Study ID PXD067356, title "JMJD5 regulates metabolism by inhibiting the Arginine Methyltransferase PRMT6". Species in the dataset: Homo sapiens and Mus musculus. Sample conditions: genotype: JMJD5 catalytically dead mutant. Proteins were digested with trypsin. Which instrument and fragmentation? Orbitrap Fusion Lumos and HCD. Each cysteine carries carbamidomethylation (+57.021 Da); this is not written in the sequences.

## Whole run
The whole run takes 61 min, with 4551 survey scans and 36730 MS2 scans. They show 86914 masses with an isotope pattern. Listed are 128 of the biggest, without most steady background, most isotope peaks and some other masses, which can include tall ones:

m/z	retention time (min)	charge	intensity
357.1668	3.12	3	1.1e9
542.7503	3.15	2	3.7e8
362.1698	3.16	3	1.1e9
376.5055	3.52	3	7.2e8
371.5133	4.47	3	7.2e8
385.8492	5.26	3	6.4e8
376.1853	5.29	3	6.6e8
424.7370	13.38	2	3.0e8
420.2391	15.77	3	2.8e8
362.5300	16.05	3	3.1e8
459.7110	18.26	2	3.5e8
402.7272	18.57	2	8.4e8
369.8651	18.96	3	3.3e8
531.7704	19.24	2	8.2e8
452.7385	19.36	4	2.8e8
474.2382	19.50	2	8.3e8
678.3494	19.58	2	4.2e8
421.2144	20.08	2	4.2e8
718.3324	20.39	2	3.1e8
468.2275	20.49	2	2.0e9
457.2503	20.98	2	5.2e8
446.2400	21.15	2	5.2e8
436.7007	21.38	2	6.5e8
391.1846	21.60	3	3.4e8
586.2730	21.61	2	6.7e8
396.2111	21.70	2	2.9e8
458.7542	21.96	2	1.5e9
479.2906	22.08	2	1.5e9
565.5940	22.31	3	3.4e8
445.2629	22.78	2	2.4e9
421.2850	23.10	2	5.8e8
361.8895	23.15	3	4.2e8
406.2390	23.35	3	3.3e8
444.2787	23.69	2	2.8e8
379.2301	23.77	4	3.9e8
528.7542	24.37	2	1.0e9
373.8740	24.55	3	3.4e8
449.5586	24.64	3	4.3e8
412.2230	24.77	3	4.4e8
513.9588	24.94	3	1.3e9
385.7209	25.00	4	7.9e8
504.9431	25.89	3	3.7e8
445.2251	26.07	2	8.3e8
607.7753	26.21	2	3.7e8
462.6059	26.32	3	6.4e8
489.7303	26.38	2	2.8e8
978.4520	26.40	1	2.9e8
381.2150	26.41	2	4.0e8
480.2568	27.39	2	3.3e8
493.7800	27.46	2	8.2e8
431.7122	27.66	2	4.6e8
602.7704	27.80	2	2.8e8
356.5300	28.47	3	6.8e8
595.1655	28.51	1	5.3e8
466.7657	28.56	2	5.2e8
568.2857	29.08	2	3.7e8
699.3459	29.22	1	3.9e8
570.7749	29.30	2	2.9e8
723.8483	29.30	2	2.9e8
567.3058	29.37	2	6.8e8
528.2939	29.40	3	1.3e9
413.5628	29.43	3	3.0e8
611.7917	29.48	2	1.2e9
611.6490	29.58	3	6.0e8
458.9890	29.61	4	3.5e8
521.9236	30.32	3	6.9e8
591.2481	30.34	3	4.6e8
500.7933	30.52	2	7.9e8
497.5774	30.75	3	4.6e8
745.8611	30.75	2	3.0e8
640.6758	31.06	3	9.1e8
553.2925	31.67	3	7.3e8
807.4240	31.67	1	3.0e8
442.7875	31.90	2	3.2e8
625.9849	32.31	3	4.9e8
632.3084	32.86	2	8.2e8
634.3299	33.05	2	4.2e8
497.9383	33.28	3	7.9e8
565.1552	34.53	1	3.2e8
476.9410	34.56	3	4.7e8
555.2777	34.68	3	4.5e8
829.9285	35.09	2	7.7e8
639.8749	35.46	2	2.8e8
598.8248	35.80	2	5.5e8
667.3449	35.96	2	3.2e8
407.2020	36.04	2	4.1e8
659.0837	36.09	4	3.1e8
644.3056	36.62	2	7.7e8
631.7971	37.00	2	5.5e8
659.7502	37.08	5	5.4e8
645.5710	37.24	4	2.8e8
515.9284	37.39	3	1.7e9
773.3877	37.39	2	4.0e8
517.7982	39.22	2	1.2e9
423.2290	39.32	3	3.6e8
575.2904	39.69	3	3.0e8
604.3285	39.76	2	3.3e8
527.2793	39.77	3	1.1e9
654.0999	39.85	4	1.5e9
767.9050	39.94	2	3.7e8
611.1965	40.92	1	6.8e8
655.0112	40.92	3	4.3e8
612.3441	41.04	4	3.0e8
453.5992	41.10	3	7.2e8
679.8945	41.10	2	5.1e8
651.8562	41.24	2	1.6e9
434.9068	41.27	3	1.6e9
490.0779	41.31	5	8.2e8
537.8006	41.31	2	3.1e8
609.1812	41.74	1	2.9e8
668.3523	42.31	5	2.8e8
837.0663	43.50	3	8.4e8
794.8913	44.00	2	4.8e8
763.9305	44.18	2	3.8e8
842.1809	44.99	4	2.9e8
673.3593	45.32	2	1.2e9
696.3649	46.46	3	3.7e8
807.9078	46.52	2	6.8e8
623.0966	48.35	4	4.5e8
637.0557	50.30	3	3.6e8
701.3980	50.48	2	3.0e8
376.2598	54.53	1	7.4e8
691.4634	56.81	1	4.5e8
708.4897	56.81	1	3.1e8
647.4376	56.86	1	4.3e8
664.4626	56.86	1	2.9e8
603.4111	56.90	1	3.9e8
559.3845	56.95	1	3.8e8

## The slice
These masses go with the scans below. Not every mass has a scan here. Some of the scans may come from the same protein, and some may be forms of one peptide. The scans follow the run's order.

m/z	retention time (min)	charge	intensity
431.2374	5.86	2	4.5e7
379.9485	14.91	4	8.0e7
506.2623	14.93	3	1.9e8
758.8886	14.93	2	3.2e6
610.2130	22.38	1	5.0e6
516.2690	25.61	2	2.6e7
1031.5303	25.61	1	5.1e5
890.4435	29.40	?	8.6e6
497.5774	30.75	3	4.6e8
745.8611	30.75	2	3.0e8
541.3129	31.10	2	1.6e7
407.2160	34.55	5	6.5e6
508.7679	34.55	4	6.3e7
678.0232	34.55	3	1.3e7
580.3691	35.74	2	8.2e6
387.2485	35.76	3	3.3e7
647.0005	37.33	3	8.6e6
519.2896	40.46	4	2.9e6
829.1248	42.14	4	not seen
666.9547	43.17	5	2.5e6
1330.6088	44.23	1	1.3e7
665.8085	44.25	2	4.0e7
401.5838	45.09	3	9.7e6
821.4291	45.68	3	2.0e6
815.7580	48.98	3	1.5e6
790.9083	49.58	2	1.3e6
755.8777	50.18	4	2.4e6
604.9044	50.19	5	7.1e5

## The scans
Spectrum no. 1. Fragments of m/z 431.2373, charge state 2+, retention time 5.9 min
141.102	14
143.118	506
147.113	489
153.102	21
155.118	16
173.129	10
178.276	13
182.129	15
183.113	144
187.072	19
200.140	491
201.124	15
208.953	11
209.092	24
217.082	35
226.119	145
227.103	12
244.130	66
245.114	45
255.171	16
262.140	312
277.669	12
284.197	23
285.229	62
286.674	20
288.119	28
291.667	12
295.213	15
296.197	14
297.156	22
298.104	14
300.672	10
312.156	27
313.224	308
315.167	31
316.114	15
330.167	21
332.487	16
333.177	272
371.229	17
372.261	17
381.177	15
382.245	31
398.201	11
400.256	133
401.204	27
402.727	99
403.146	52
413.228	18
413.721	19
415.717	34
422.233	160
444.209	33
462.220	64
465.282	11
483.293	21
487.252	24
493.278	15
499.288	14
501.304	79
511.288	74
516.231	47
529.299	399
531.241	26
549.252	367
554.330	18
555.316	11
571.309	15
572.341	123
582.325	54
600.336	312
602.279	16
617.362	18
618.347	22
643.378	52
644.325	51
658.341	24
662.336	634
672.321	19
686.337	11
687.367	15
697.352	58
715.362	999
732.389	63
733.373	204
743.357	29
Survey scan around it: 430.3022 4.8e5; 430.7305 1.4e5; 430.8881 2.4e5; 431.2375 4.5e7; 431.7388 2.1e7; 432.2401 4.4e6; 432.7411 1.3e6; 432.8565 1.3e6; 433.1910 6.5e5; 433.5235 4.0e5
Putative peptide: GK(+14.02)ISEADK
Confidence in the match: about even
Alternatives: GK(+14.02)LSEADK - about even
From: Heat shock 70 kDa protein 1A (HSPA1A, P0DMV8) (or a close relative)
Peaks accounted for, taking the likeliest candidate:
147.113,y1
173.129,internal IS-28
182.129,b2-18
183.113,b2-17
187.072,internal AD
200.140,b2
201.124,internal IS
217.082,internal SE
244.130,y2-18
245.114,y2-17
262.140,y2
285.229,a3
288.119,internal SEA
291.667,b6-18^2
295.213,b3-18
296.197,b3-17
298.104,internal EAD-18
300.672,b6^2
312.156,internal ISE-18
313.224,b3
315.167,y3-18
316.114,internal EAD
330.167,internal ISE
333.177,y3
372.261,a4
382.245,b4-18
400.256,b4
401.204,internal ISEA
402.727,y7^2
403.146,internal SEAD
422.233,p-18^2
444.209,y4-18
462.220,y4
501.304,a5
511.288,b5-18
529.299,b5
531.241,y5-18
549.252,y5
572.341,a6
582.325,b6-18
600.336,b6
644.325,y6-18
662.336,y6
687.367,a7
697.352,b7-18
715.362,b7

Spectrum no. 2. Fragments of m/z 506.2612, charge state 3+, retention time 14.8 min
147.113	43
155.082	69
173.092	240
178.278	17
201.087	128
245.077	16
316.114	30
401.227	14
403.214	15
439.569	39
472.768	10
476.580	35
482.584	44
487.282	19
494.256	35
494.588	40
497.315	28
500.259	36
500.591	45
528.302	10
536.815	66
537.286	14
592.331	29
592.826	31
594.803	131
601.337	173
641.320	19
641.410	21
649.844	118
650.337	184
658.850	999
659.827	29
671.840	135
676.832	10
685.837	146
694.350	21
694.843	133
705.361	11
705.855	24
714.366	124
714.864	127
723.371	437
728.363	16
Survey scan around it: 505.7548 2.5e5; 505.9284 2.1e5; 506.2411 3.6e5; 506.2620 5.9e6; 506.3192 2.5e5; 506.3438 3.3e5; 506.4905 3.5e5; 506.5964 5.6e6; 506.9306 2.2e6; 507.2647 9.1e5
Putative peptide: AEDEVQRERVSAK
Confidence in the match: almost certain
From: Heat shock 70 kDa protein 1A (HSPA1A, P0DMV8)
Peaks accounted for:
147.113,y1
173.092,a2
201.087,b2
245.077,internal ED
316.114,b3
401.227,y10^3
439.569,y11^3
482.584,y12^3
487.282,y8^2
500.259,p-18^3
500.591,p-17^3
528.302,y9-17^2
536.815,y9^2
592.331,y10-18^2
592.826,y10-17^2
601.337,y10^2
641.320,b11-18^2
649.844,y11-18^2
650.337,y11-17^2
658.850,y11^2
676.832,b12-18^2
685.837,b12^2
714.366,y12-18^2
714.864,y12-17^2
723.371,y12^2

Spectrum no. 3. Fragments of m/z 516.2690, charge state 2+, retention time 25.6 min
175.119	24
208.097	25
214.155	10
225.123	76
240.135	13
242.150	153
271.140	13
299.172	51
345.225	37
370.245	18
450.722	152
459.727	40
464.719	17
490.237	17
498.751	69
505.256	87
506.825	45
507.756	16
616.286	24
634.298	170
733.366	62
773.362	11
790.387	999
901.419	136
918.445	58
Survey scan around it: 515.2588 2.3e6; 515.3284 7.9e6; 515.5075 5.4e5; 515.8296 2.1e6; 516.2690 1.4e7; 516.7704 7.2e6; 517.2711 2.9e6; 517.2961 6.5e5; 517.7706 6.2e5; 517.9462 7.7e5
Putative peptide: LQGVECGLR
Confidence in the match: almost certain
From: Death-associated protein kinase 3 (DAPK3, O43293)
Peaks accounted for:
175.119,y1
214.155,a2
225.123,b2-17
242.150,b2
299.172,b3
345.225,y3
450.722,y8-18^2
459.727,y8^2
505.256,y4
507.756,p-17^2
616.286,y5-18
634.298,y5
733.366,y6
773.362,y7-17
790.387,y7
901.419,y8-17
918.445,y8

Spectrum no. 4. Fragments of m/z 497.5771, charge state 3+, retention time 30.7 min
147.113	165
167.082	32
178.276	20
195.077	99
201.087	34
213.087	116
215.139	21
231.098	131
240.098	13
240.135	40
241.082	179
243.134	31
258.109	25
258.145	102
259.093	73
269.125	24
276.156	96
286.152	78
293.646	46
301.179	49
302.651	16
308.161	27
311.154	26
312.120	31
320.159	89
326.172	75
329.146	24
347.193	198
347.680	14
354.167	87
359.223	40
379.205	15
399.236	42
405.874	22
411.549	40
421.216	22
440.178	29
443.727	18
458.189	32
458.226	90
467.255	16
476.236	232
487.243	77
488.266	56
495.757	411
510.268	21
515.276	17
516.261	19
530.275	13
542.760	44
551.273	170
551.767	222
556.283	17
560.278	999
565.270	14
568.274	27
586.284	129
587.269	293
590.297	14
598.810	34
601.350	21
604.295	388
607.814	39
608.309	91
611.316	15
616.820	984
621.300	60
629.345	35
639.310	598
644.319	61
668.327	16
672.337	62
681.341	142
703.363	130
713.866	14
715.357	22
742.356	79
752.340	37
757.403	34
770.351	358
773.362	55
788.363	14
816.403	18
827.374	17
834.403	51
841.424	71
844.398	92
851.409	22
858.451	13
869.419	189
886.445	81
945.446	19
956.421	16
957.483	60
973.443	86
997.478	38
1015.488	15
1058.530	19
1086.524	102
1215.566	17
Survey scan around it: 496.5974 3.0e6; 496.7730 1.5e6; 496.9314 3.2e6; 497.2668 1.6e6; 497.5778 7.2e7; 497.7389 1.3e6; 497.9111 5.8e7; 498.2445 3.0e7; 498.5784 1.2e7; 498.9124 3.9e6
Putative peptide: EEIERMVQEAEK
Confidence in the match: almost certain
From: Heat shock 70 kDa protein 1A (HSPA1A, P0DMV8)
Peaks accounted for:
147.113,y1
201.087,internal EA
215.139,internal EI-28
231.098,a2
240.098,internal QE-18
241.082,b2-18
243.134,internal EI
258.109,internal QE
258.145,y2-18
259.093,b2
276.156,y2
286.152,internal ER
293.646,y5-18^2
302.651,y5^2
320.159,b5-18^2
329.146,internal QEA
347.193,y3
354.167,b3-18
399.236,internal IER
411.549,y10^3
458.189,internal QEAE
458.226,y4-18
476.236,y4
487.243,y8-17^2
495.757,y8^2
515.276,internal RMVQ
516.261,internal ERMV
530.275,internal IERM
551.273,y9-18^2
551.767,y9-17^2
560.278,y9^2
586.284,y5-18
587.269,y5-17
604.295,y5
607.814,y10-18^2
608.309,y10-17^2
616.820,y10^2
639.310,b5-18
672.337,y11-18^2
681.341,y11^2
703.363,y6
770.351,b6-18
788.363,b6
834.403,y7
869.419,b7-18
997.478,b8-18
1015.488,b8
1215.566,b10

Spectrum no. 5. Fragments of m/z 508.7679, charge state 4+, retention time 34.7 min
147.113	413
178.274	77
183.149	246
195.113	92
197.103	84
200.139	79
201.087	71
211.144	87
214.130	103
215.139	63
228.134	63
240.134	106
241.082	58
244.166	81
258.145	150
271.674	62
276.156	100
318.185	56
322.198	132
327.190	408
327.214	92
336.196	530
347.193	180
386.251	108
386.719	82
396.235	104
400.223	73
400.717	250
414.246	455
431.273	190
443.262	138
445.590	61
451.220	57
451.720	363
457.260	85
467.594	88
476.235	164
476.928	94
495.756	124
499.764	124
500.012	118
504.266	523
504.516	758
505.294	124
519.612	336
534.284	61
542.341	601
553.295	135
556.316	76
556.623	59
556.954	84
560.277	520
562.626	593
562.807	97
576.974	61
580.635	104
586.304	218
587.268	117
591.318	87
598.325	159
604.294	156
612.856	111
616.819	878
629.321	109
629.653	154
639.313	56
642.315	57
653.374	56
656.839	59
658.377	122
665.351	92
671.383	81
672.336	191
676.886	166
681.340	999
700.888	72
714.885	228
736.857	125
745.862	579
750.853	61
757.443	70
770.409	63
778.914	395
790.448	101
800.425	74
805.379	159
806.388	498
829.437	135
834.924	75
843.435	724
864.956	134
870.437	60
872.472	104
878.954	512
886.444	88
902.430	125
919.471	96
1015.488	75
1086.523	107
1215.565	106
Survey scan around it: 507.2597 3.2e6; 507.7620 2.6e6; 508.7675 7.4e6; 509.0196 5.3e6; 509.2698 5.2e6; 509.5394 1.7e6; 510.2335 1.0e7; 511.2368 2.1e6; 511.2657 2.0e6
Against scan 4, the neutral mass is about 541.33 Da heavier. Recurring here: scan 4's y2, y3, y4, y5, y8^2, y9^2, y10^2 and y11^2. Moved by the same mass: that scan's b2 to 800.425 (b7 here).
Putative peptide: GRLSKEEIERMVQEAEK
Confidence in the match: almost certain
From: Heat shock 70 kDa protein 1A (HSPA1A, P0DMV8)
Peaks accounted for:
147.113,y1
197.103,b2-17
200.139,internal VQ-28
201.087,internal EA
214.130,b2
228.134,internal VQ
258.145,y2-18
271.674,b5^2
276.156,y2
327.190,b6-18^2
327.214,b3
336.196,b6^2
347.193,y3
386.251,a4
396.235,b4-18
400.223,b10^3
400.717,b7^2
414.246,b4
457.260,b8^2
476.235,y4
476.928,b12^3
495.756,y8^2
504.266,p-18^4
504.516,p-17^4
519.612,b13^3
542.341,b5
560.277,y9^2
562.626,b14^3
586.304,b15^3
587.268,y5-17
591.318,b10-17^2
604.294,y5
616.819,y10^2
629.321,b16^3
629.653,b16^3 isotope
653.374,b6-18
656.839,b11-17^2
665.351,b11^2
671.383,b6
672.336,y11-18^2
681.340,y11^2
714.885,b12^2
736.857,y12-18^2
745.862,y12^2
778.914,b13^2
800.425,b7
834.924,b14-17^2
843.435,b14^2
870.437,b15-17^2
878.954,b15^2

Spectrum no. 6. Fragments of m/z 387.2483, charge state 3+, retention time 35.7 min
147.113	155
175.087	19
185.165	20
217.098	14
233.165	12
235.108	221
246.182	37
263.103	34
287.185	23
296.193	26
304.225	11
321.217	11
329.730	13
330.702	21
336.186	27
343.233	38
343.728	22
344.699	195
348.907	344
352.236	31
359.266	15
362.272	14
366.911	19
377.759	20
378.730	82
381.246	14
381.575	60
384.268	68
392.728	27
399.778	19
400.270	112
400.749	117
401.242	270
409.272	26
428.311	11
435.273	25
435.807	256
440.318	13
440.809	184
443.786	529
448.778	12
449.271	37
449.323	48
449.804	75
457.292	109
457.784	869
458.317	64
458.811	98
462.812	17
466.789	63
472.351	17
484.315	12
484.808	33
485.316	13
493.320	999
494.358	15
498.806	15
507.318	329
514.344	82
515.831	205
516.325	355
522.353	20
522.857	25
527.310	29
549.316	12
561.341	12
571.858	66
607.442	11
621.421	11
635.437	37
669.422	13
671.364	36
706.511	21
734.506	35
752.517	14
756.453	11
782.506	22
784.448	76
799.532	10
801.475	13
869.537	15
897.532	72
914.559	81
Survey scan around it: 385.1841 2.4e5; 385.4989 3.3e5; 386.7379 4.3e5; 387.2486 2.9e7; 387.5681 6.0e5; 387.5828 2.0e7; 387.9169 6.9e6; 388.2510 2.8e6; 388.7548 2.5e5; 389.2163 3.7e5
Putative peptide: DFIRRLLVK
Confidence in the match: almost certain
From: Death-associated protein kinase 3 (DAPK3, O43293) (or a close relative)
Peaks accounted for:
147.113,y1
235.108,a2
246.182,y2
263.103,b2
336.186,b5-17^2
344.699,b5^2
348.907,y8^3
359.266,y3
381.246,p-18^3
381.575,p-17^3
384.268,y6-17^2
392.728,b6-17^2
401.242,b6^2
440.809,y7-17^2
448.778,b7-18^2
449.271,b7-17^2
449.323,y7^2
457.784,b7^2
472.351,y4
498.806,b8-17^2
507.318,b8^2
514.344,y8-17^2
522.857,y8^2
671.364,b5-17
784.448,b6-17
801.475,b6
897.532,b7-17
914.559,b7

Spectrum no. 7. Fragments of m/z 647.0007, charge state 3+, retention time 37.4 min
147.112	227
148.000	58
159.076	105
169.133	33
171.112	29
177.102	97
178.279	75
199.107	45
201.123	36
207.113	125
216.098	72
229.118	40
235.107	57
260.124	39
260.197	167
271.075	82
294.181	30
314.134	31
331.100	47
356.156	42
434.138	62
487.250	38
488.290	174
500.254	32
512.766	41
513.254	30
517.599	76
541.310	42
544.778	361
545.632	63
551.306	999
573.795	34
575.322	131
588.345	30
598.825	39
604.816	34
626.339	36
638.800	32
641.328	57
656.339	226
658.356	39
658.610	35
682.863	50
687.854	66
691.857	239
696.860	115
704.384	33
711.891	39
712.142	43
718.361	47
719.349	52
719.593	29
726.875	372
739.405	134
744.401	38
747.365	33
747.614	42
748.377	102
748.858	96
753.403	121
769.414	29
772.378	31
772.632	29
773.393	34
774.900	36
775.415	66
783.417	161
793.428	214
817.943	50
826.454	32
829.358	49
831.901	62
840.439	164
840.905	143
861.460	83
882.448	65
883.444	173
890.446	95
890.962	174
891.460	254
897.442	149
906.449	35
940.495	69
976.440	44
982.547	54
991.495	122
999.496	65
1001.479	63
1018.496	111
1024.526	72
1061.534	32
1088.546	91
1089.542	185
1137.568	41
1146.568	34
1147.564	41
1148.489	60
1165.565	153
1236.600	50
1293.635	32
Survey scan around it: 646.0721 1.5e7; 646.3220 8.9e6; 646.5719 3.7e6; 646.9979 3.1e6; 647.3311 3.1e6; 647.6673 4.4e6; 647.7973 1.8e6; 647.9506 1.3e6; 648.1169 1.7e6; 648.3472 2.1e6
Putative peptide: SATNLGRQGNFFASPMLK
Confidence in the match: almost certain
From: Rac GTPase-activating protein 1 (RACGAP1, Q9H0H5)
Peaks accounted for:
147.112,y1
159.076,b2
260.124,b3
260.197,y2
356.156,b4-18
487.250,b5
488.290,y4
500.254,b10^2
575.322,y5
641.328,p-17^3
718.361,y13-17^2
726.875,y13^2
774.900,y14-17^2
775.415,y7-18
783.417,y14^2
793.428,y7
840.439,y15^2
882.448,y16-17^2
890.962,y16^2
891.460,y16^2 isotope
940.495,y8
999.496,b10
1146.568,b11
1147.564,b11 isotope
1293.635,b12

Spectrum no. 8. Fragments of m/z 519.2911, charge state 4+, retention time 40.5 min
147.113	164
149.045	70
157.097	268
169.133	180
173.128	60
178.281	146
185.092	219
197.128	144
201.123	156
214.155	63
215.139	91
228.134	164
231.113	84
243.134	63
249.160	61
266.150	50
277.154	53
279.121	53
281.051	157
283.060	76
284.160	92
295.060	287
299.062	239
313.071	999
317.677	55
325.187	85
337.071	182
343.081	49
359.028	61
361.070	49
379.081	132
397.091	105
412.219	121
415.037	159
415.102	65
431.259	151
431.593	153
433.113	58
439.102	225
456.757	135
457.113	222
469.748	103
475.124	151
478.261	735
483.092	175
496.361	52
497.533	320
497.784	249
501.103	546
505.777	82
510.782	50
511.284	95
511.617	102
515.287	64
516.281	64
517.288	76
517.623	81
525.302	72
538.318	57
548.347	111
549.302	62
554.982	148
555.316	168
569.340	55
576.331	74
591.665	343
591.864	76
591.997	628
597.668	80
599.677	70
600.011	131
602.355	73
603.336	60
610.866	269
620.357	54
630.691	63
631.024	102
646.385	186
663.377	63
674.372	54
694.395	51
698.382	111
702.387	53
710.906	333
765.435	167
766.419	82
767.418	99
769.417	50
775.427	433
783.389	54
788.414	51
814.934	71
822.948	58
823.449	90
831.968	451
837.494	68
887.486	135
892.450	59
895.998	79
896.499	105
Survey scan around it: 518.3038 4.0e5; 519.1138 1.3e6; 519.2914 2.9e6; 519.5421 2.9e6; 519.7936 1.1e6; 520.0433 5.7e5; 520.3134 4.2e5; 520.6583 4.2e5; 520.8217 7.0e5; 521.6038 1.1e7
Putative peptide: SPVQLEEAPFSRRFGLLK
Confidence in the match: highly likely
From: Protein phosphatase 1 regulatory subunit 12C (PPP1R12C, Q9BZL4)
Peaks accounted for:
147.113,y1
157.097,a2
185.092,b2
266.150,b3-18
284.160,b3
325.187,internal PVQ
412.219,b4
431.259,y11^3
431.593,y11^3 isotope
497.533,y17^4
497.784,y17^4 isotope
517.288,y13^3
517.623,y13^3 isotope
525.302,b5
554.982,y14^3
555.316,y14^3 isotope
597.668,y15^3
602.355,y10-17^2
610.866,y10^2
630.691,y16^3
631.024,y16^3 isotope
646.385,y11^2
702.387,y12-17^2
710.906,y12^2
766.419,y13-18^2
775.427,y13^2
783.389,b7
823.449,y14-17^2
831.968,y14^2
887.486,y15-17^2
895.998,y15^2
896.499,y15^2 isotope

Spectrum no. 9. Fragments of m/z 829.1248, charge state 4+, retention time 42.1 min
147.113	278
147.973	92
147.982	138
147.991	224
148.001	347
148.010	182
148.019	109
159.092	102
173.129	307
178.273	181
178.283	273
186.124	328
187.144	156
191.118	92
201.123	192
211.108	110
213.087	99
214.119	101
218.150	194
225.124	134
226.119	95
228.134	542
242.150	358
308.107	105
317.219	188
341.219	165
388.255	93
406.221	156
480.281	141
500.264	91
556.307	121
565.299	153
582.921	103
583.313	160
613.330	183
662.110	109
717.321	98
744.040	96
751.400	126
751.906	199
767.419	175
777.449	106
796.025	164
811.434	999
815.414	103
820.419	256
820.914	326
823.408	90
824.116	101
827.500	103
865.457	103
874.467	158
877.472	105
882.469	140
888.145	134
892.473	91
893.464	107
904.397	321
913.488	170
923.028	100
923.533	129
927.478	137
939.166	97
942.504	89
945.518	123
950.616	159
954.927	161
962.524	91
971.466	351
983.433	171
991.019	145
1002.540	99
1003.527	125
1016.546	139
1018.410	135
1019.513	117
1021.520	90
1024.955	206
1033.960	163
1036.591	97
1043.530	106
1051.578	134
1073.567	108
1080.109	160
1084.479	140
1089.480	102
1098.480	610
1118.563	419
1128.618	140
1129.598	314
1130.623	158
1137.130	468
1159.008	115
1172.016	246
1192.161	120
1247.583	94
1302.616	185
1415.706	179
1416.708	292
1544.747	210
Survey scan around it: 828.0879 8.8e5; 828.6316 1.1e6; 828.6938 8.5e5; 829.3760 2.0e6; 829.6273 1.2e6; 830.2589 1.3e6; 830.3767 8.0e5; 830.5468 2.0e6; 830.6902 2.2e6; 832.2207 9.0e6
Putative peptide: RAESSDEENLPRMYETGTEFCPYASFVK
Confidence in the match: highly likely
From: Potassium channel tetramerisation domain containing 1 (Kctd1, E9Q6T9, Mus musculus)
Peaks accounted for:
147.113,y1
406.221,y7^2
480.281,y4
811.434,y7
904.397,b15^2
954.927,b16^2
971.466,y8
983.433,b17^2
1018.410,b9
1024.955,b18-18^2
1033.960,b18^2
1089.480,b19-18^2
1098.480,b19^2
1172.016,b20^2
1247.583,y10

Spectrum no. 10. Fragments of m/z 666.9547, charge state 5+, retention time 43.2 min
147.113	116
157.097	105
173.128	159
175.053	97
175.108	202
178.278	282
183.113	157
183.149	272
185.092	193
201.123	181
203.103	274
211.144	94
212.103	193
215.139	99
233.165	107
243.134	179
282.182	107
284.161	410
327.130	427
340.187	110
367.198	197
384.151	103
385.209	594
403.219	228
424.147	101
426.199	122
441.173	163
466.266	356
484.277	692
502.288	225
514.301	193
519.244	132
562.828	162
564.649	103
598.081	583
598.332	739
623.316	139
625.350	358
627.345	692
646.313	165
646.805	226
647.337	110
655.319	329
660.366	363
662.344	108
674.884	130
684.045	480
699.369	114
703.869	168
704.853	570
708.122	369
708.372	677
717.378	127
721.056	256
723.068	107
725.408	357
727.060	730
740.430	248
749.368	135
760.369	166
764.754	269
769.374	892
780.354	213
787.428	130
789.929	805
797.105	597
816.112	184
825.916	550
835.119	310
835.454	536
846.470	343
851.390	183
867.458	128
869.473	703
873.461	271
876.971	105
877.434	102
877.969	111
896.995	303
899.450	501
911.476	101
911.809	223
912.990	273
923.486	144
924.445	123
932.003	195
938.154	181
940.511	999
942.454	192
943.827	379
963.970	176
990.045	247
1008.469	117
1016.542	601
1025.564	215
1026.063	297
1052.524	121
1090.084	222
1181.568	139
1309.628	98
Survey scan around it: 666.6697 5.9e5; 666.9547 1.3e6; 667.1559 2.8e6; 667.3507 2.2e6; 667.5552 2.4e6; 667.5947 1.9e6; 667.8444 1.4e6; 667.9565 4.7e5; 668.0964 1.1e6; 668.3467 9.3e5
Putative peptide: TTVTVPNDGGPIEAVSTIETVPYWTRSRRK
Confidence in the match: almost certain
From: Rac GTPase-activating protein 1 (RACGAP1, Q9H0H5)
Peaks accounted for:
147.113,y1
173.128,internal TV-28
175.108,a2
183.113,internal TV-18
183.149,internal PI-28
185.092,b2-18
201.123,internal TV
203.103,b2
211.144,internal PI
212.103,internal PN
215.139,internal TI
243.134,internal IE
284.161,b3-18
327.130,internal PND
340.187,internal PIE
384.151,internal PNDG
385.209,b4-18
403.219,b4
426.199,internal VPND
441.173,internal PNDGG
484.277,b5-18
502.288,b5
564.649,y13^3
598.332,y14^3
625.350,y9^2
627.345,y15^3
660.366,y16^3
674.884,y10^2
684.045,y17^3
725.408,y11^2
727.060,y18^3
764.754,y19^3
789.929,y12^2
797.105,y20^3
816.112,y21^3
835.119,y22^3
835.454,y22^3 isotope
846.470,y13^2
873.461,y23^3
896.995,y14^2
911.476,y24^3
911.809,y24^3 isotope
924.445,b10-18
932.003,y15-17^2
940.511,y15^2
942.454,b10
943.827,y25^3
990.045,y16^2
1025.564,y17^2
1026.063,y17^2 isotope
1090.084,y18^2
Likely also present: KLQQELEFLEVQEEYIKDEQK/4 at m/z 667.34, with y4 519.244, y5 647.337, b6 740.430, b7 869.473, y7 923.486, b8 1016.542, y8 1052.524, y9 1181.568, y10 1309.628

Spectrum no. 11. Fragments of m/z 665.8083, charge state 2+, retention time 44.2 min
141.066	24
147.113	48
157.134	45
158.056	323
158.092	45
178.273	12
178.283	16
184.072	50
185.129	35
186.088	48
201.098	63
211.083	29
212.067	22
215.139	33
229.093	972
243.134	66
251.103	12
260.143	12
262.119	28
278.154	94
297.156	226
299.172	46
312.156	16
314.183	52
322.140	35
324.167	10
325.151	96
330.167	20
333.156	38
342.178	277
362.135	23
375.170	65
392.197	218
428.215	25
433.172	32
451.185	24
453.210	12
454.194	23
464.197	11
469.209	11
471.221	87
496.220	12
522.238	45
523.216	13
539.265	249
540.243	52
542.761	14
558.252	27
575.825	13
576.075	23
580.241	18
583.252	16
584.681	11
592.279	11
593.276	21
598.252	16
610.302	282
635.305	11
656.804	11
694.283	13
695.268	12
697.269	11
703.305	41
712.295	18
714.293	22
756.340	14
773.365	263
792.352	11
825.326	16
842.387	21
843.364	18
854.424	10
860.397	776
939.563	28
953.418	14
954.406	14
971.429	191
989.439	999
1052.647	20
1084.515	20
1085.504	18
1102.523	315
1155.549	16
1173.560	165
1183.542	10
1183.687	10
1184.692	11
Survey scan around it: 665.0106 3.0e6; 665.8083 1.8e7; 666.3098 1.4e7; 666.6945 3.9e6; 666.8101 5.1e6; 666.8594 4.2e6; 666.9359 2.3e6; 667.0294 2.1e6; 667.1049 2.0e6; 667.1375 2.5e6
Putative peptide: (+43.01)-NALESYAFNMK
Confidence in the match: highly likely
From: Heat shock 70 kDa protein 1A (HSPA1A, P0DMV8) (or a close relative)
Peaks accounted for:
147.113,y1
157.134,internal AL-28
158.056,b1
185.129,internal AL
201.098,a2
211.083,b2-18
212.067,b2-17
215.139,internal LE-28
229.093,b2
243.134,internal LE
251.103,internal SY
260.143,y2-18
262.119,internal FN
278.154,y2
312.156,internal LES-18
314.183,a3
322.140,internal SYA
324.167,b3-18
325.151,b3-17
330.167,internal LES
333.156,internal AFN
342.178,b3
375.170,y3-17
392.197,y3
451.185,internal ESYA
453.210,b4-18
454.194,b4-17
464.197,internal AFNM
469.209,internal SYAF
471.221,b4
496.220,internal YAFN
522.238,y4-17
539.265,y4
540.243,b5-18
542.761,y9-18^2
558.252,b5
593.276,y5-17
610.302,y5
656.804,p-18^2
703.305,b6-18
756.340,y6-17
773.365,y6
792.352,b7
842.387,y7-18
843.364,y7-17
860.397,y7
971.429,y8-18
989.439,y8
1084.515,y9-18
1085.504,y9-17
1102.523,y9
1155.549,y10-18
1173.560,y10

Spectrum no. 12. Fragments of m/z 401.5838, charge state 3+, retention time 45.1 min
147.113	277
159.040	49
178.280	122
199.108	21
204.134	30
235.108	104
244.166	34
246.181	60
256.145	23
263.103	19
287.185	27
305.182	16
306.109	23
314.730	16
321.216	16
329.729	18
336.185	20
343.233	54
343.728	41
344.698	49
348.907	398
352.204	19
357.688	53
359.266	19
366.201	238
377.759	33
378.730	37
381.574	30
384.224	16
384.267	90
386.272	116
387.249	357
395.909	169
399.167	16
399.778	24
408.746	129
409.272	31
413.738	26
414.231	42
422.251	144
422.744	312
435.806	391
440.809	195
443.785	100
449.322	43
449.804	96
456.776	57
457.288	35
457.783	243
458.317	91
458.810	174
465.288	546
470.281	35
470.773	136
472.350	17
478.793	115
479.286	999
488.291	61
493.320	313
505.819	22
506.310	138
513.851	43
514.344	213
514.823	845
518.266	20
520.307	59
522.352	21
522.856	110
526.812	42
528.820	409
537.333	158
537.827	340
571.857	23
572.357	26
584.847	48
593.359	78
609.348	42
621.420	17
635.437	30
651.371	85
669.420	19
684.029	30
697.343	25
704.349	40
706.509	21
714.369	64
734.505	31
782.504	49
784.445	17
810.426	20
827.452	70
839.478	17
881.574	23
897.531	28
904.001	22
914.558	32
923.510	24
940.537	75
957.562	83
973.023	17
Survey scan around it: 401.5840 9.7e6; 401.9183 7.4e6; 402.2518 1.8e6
Relative to scan 6, the neutral mass is about 43.01 Da heavier. The peaks in common include that scan's y1, y2, y3, y4, y7^2, y8^2 and y8^3. Moved by the same mass, divided by the ion's charge: scan 6's b2 to 306.109, b5^2 to 366.201, b6^2 to 422.744, b7 to 957.562, b7^2 to 479.286.
Putative peptide: (+43.01)-DFIRRLLVK
Confidence in the match: highly likely
From: Death-associated protein kinase 3 (DAPK3, O43293) (or a close relative)
Peaks accounted for:
147.113,y1
159.040,b1
246.181,y2
306.109,b2
314.730,y5^2
348.907,y8^3
357.688,b5-17^2
359.266,y3
366.201,b5^2
384.267,y6-17^2
395.909,p-17^3
413.738,b6-18^2
414.231,b6-17^2
422.744,b6^2
440.809,y7-17^2
449.322,y7^2
470.281,b7-18^2
470.773,b7-17^2
472.350,y4
479.286,b7^2
514.344,y8-17^2
520.307,b8-17^2
522.856,y8^2
528.820,b8^2
714.369,b5-17
827.452,b6-17
940.537,b7-17
957.562,b7

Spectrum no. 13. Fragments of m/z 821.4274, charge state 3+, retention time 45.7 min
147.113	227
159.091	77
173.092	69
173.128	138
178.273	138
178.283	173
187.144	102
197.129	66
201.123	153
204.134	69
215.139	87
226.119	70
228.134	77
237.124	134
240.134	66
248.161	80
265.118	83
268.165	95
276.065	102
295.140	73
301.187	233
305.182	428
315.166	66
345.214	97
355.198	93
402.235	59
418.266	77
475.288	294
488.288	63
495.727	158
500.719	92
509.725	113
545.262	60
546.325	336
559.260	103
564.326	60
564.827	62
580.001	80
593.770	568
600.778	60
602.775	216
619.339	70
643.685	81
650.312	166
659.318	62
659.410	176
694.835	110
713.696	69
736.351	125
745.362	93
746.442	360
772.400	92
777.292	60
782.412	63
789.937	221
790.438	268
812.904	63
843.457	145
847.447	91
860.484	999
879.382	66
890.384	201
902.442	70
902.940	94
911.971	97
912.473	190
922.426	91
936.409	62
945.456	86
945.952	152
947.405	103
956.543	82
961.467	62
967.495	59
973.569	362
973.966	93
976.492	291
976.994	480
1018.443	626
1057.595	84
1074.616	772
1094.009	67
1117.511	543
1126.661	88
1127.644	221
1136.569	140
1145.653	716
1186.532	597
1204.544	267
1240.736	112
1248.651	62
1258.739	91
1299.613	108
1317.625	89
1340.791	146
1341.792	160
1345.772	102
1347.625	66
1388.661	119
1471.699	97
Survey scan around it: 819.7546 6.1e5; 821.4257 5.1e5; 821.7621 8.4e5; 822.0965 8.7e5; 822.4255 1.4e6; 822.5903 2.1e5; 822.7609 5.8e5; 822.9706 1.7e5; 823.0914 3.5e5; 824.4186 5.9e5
Putative peptide: TYTNHCIGAVSIATLNSIAGIGTK
Confidence in the match: almost certain
From: Potassium channel tetramerisation domain containing 1 (Kctd1, E9Q6T9, Mus musculus)
Peaks accounted for:
147.113,y1
173.092,internal AT
187.144,internal TL-28
197.129,internal TL-18
201.123,y4-17^2
215.139,internal TL
228.134,internal LN
237.124,a2
248.161,y2
265.118,b2
305.182,y3
315.166,internal LNS
418.266,y4
475.288,y5
500.719,b9-18^2
509.725,b9^2
546.325,y6
559.260,b10^2
564.326,y12-18^2
564.827,y12-18^2 isotope
593.770,b11-18^2
602.775,b11^2
650.312,b12-18^2
659.318,b12^2
659.410,y7
694.835,b13^2
736.351,b14-18^2
745.362,b14^2
746.442,y8
777.292,b6
843.457,y9-17
860.484,y9
890.384,b7
902.442,b17^2
902.940,b17^2 isotope
947.405,b8
956.543,y10-17
973.569,y10
1018.443,b9
1057.595,y11-17
1074.616,y11
1117.511,b10
1127.644,y12-18
1145.653,y12
1186.532,b11-18
1204.544,b11
1240.736,y13-18
1258.739,y13
1299.613,b12-18
1317.625,b12
1345.772,y14
1388.661,b13
1471.699,b14-18

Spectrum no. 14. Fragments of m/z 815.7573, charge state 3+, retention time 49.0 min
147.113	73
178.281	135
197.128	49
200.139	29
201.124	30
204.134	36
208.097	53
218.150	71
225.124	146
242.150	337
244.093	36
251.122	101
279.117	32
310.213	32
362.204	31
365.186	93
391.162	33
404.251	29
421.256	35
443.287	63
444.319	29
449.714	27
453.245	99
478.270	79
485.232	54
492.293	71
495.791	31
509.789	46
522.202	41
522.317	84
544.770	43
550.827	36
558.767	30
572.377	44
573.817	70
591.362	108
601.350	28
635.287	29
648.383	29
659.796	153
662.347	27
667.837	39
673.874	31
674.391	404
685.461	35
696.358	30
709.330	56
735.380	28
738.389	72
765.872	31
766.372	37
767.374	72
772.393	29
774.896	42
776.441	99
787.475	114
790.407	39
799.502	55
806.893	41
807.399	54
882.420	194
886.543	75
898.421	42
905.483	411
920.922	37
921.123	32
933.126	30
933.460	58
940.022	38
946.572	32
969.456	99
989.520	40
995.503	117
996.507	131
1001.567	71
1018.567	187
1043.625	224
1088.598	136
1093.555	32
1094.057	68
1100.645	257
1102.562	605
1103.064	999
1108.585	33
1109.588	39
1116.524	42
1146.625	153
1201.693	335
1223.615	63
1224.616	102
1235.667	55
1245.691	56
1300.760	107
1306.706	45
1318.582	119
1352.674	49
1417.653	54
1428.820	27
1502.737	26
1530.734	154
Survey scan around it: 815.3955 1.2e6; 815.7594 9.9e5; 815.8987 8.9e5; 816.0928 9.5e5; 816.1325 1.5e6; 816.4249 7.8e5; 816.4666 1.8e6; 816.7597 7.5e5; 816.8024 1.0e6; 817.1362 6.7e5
Putative peptide: LQPENRQICAFSDVLPVLSMK
Confidence in the match: almost certain
From: Protein AAR2 homolog (AAR2, Q9Y312)
Peaks accounted for:
147.113,y1
225.124,b2-17
242.150,b2
310.213,internal VLP
365.186,y3
478.270,y4
674.391,y6
735.380,y19^3
738.389,b6
787.475,y7
790.407,y14^2
886.543,y8
989.520,y17^2
1001.567,y9
1088.598,y10
1093.555,y19-18^2
1094.057,y19-17^2
1102.562,y19^2
1103.064,y19^2 isotope
1235.667,y11
1306.706,y12
Likely also present: AIVHAVGQELQVTGPFNLQLIAK/3 at m/z 816.13, with y2 218.150, b4 421.256, y4 444.319, b5 492.293, y5 572.377, b6 591.362, b7 648.383, y6 685.461, b8 776.441, y7 799.502, b9 905.483, y8 946.572, b10 1018.567, y9 1043.625, y10 1100.645, b11 1146.625, y11 1201.693, b12 1245.691, y12 1300.760, y13 1428.820

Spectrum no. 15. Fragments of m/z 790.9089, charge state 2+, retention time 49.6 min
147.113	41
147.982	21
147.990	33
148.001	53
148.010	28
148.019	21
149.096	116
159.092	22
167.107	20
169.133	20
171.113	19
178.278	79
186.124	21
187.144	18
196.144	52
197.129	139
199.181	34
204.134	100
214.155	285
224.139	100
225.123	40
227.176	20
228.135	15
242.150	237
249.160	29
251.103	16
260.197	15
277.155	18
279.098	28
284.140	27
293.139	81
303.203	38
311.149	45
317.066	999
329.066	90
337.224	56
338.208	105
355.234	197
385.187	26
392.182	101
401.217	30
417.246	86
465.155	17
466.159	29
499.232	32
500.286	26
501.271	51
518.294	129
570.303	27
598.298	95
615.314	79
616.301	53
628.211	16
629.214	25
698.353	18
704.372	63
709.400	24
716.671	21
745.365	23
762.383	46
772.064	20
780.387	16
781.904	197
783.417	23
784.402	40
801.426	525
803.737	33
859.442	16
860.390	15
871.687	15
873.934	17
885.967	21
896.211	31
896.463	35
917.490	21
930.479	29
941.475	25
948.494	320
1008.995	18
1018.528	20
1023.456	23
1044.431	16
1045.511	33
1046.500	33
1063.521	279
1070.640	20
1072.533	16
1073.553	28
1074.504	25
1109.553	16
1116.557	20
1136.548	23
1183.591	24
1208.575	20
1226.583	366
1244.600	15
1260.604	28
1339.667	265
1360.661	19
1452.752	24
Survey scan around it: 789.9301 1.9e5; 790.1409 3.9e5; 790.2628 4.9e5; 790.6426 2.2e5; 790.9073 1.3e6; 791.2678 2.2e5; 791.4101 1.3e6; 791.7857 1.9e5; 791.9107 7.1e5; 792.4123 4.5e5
Putative peptide: QLLYDFPWTNVGK
Confidence in the match: almost certain
From: FERM domain-containing protein 6 (FRMD6, Q96NE9)
Peaks accounted for:
147.113,y1
159.092,imm W
186.124,y2-18
199.181,internal LL-28
204.134,y2
214.155,a2
224.139,b2-18
225.123,b2-17
227.176,internal LL
242.150,b2
249.160,internal LY-28
251.103,internal YD-28
277.155,internal LY
279.098,internal YD
284.140,internal PW
303.203,y3
337.224,b3-18
338.208,b3-17
355.234,b3
385.187,internal PWT
392.182,internal LYD
401.217,y7^2
417.246,y4
499.232,internal PWTN
500.286,b4-18
501.271,b4-17
518.294,b4
598.298,internal PWTNV
615.314,b5-18
616.301,b5-17
704.372,y6
762.383,b6-18
780.387,b6
781.904,p-18^2
783.417,y7-18
784.402,y7-17
801.426,y7
859.442,b7-18
930.479,y8-18
948.494,y8
1045.511,b8-18
1046.500,b8-17
1063.521,b8
1208.575,y10-18
1226.583,y10
1260.604,b10-18
1339.667,y11
1360.661,b11-17
1452.752,y12

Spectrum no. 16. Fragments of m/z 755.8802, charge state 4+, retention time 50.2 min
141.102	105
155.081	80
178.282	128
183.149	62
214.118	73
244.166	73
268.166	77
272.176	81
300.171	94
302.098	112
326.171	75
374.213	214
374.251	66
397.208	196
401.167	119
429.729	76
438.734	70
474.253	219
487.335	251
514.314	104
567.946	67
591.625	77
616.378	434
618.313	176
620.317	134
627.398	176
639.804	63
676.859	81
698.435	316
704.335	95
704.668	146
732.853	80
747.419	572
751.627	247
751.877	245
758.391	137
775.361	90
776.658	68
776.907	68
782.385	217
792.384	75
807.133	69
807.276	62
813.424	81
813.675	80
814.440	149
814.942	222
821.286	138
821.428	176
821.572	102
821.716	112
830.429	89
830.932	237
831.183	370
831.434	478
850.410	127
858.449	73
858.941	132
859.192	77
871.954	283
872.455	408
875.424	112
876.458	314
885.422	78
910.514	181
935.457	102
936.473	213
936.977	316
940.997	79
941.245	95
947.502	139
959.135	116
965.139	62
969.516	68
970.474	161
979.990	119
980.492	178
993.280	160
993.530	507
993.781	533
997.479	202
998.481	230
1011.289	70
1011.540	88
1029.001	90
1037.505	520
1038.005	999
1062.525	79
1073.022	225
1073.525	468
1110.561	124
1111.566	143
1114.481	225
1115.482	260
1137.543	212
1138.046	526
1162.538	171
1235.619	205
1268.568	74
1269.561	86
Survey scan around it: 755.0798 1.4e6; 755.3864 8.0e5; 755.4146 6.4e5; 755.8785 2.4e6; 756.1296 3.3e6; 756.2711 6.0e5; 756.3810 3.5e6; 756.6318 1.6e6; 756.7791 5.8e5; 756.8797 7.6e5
Putative peptide: RPLFLAPDFDRWLDESDAEMELRAK
Confidence in the match: almost certain
From: Very-long-chain (3R)-3-hydroxyacyl-CoA dehydratase 3 (HACD3, Q9P035)
Peaks accounted for:
374.213,y6^2
374.251,y3
397.208,internal LAPD
429.729,y7-18^2
438.734,y7^2
474.253,y8^2
487.335,y4
514.314,b4
616.378,y5
627.398,b5
639.804,y11^2
698.435,b6
704.335,y17^3
704.668,y17^3 isotope
747.419,y6
751.627,p-17^4
751.877,p-17^4 isotope
814.440,b13^2
814.942,b13^2 isotope
858.449,y7-18
871.954,b14^2
872.455,b14^2 isotope
876.458,y7
885.422,y22^3
910.514,b8
936.473,b15^2
936.977,b15^2 isotope
947.502,y8
979.990,b16^2
980.492,b16^2 isotope
1029.001,b17-17^2
1037.505,b17^2
1038.005,b17^2 isotope
1062.525,y9
1073.022,b18^2
1073.525,b18^2 isotope
1137.543,b19^2
1138.046,b19^2 isotope

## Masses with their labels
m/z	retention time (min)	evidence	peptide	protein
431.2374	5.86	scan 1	GK(+14.02)ISEADK (I or L uncertain)	HSPA1A (or a close relative)
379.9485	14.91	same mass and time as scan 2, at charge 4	AEDEVQRERVSAK	HSPA1A
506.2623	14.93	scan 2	AEDEVQRERVSAK	HSPA1A
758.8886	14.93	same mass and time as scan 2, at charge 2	AEDEVQRERVSAK	HSPA1A
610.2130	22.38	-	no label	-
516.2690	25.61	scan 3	LQGVECGLR	DAPK3
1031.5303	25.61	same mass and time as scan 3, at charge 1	LQGVECGLR	DAPK3
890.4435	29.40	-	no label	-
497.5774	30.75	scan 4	EEIERMVQEAEK	HSPA1A
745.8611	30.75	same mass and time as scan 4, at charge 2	EEIERMVQEAEK	HSPA1A
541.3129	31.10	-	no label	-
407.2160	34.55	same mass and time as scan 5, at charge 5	GRLSKEEIERMVQEAEK	HSPA1A
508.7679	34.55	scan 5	GRLSKEEIERMVQEAEK	HSPA1A
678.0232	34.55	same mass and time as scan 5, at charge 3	GRLSKEEIERMVQEAEK	HSPA1A
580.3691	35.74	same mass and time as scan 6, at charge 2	DFIRRLLVK	DAPK3 (or a close relative)
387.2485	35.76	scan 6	DFIRRLLVK	DAPK3 (or a close relative)
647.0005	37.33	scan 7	SATNLGRQGNFFASPMLK	RACGAP1
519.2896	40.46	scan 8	SPVQLEEAPFSRRFGLLK	PPP1R12C
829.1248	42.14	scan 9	RAESSDEENLPRMYETGTEFCPYASFVK	Kctd1
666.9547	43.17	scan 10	TTVTVPNDGGPIEAVSTIETVPYWTRSRRK	RACGAP1
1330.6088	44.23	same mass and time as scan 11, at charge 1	(+43.01)-NALESYAFNMK	HSPA1A (or a close relative)
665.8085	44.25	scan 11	(+43.01)-NALESYAFNMK	HSPA1A (or a close relative)
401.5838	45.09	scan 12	(+43.01)-DFIRRLLVK	DAPK3 (or a close relative)
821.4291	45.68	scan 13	TYTNHCIGAVSIATLNSIAGIGTK	Kctd1
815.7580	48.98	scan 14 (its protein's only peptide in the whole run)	LQPENRQICAFSDVLPVLSMK	AAR2 (rests on one peptide)
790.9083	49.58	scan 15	QLLYDFPWTNVGK	FRMD6
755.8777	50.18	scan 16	RPLFLAPDFDRWLDESDAEMELRAK	HACD3
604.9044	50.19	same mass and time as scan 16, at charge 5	RPLFLAPDFDRWLDESDAEMELRAK	HACD3

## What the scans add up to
- Scans 1, 2, 4, 5 and 11: 5 peptides of Heat shock 70 kDa protein 1A (HSPA1A, P0DMV8). These scans cover residues 508-524, 527-550 and 560-567 of its 641 residues. 2 of the peptides could also come from a close relative.
- Scans 3, 6 and 12: 2 peptides of Death-associated protein kinase 3 (DAPK3, O43293). These scans cover residues 250-258 and 446-454 of its 454 residues. 1 of the peptides could also come from a close relative.
- Scans 7 and 10: 2 peptides of Rac GTPase-activating protein 1 (RACGAP1, Q9H0H5). These scans cover residues 219-248 and 615-632 of its 632 residues.
- Scans 9 and 13: 2 peptides of Potassium channel tetramerisation domain containing 1 (Kctd1, E9Q6T9, Mus musculus). These scans cover residues 361-388 and 442-465 of its 861 residues.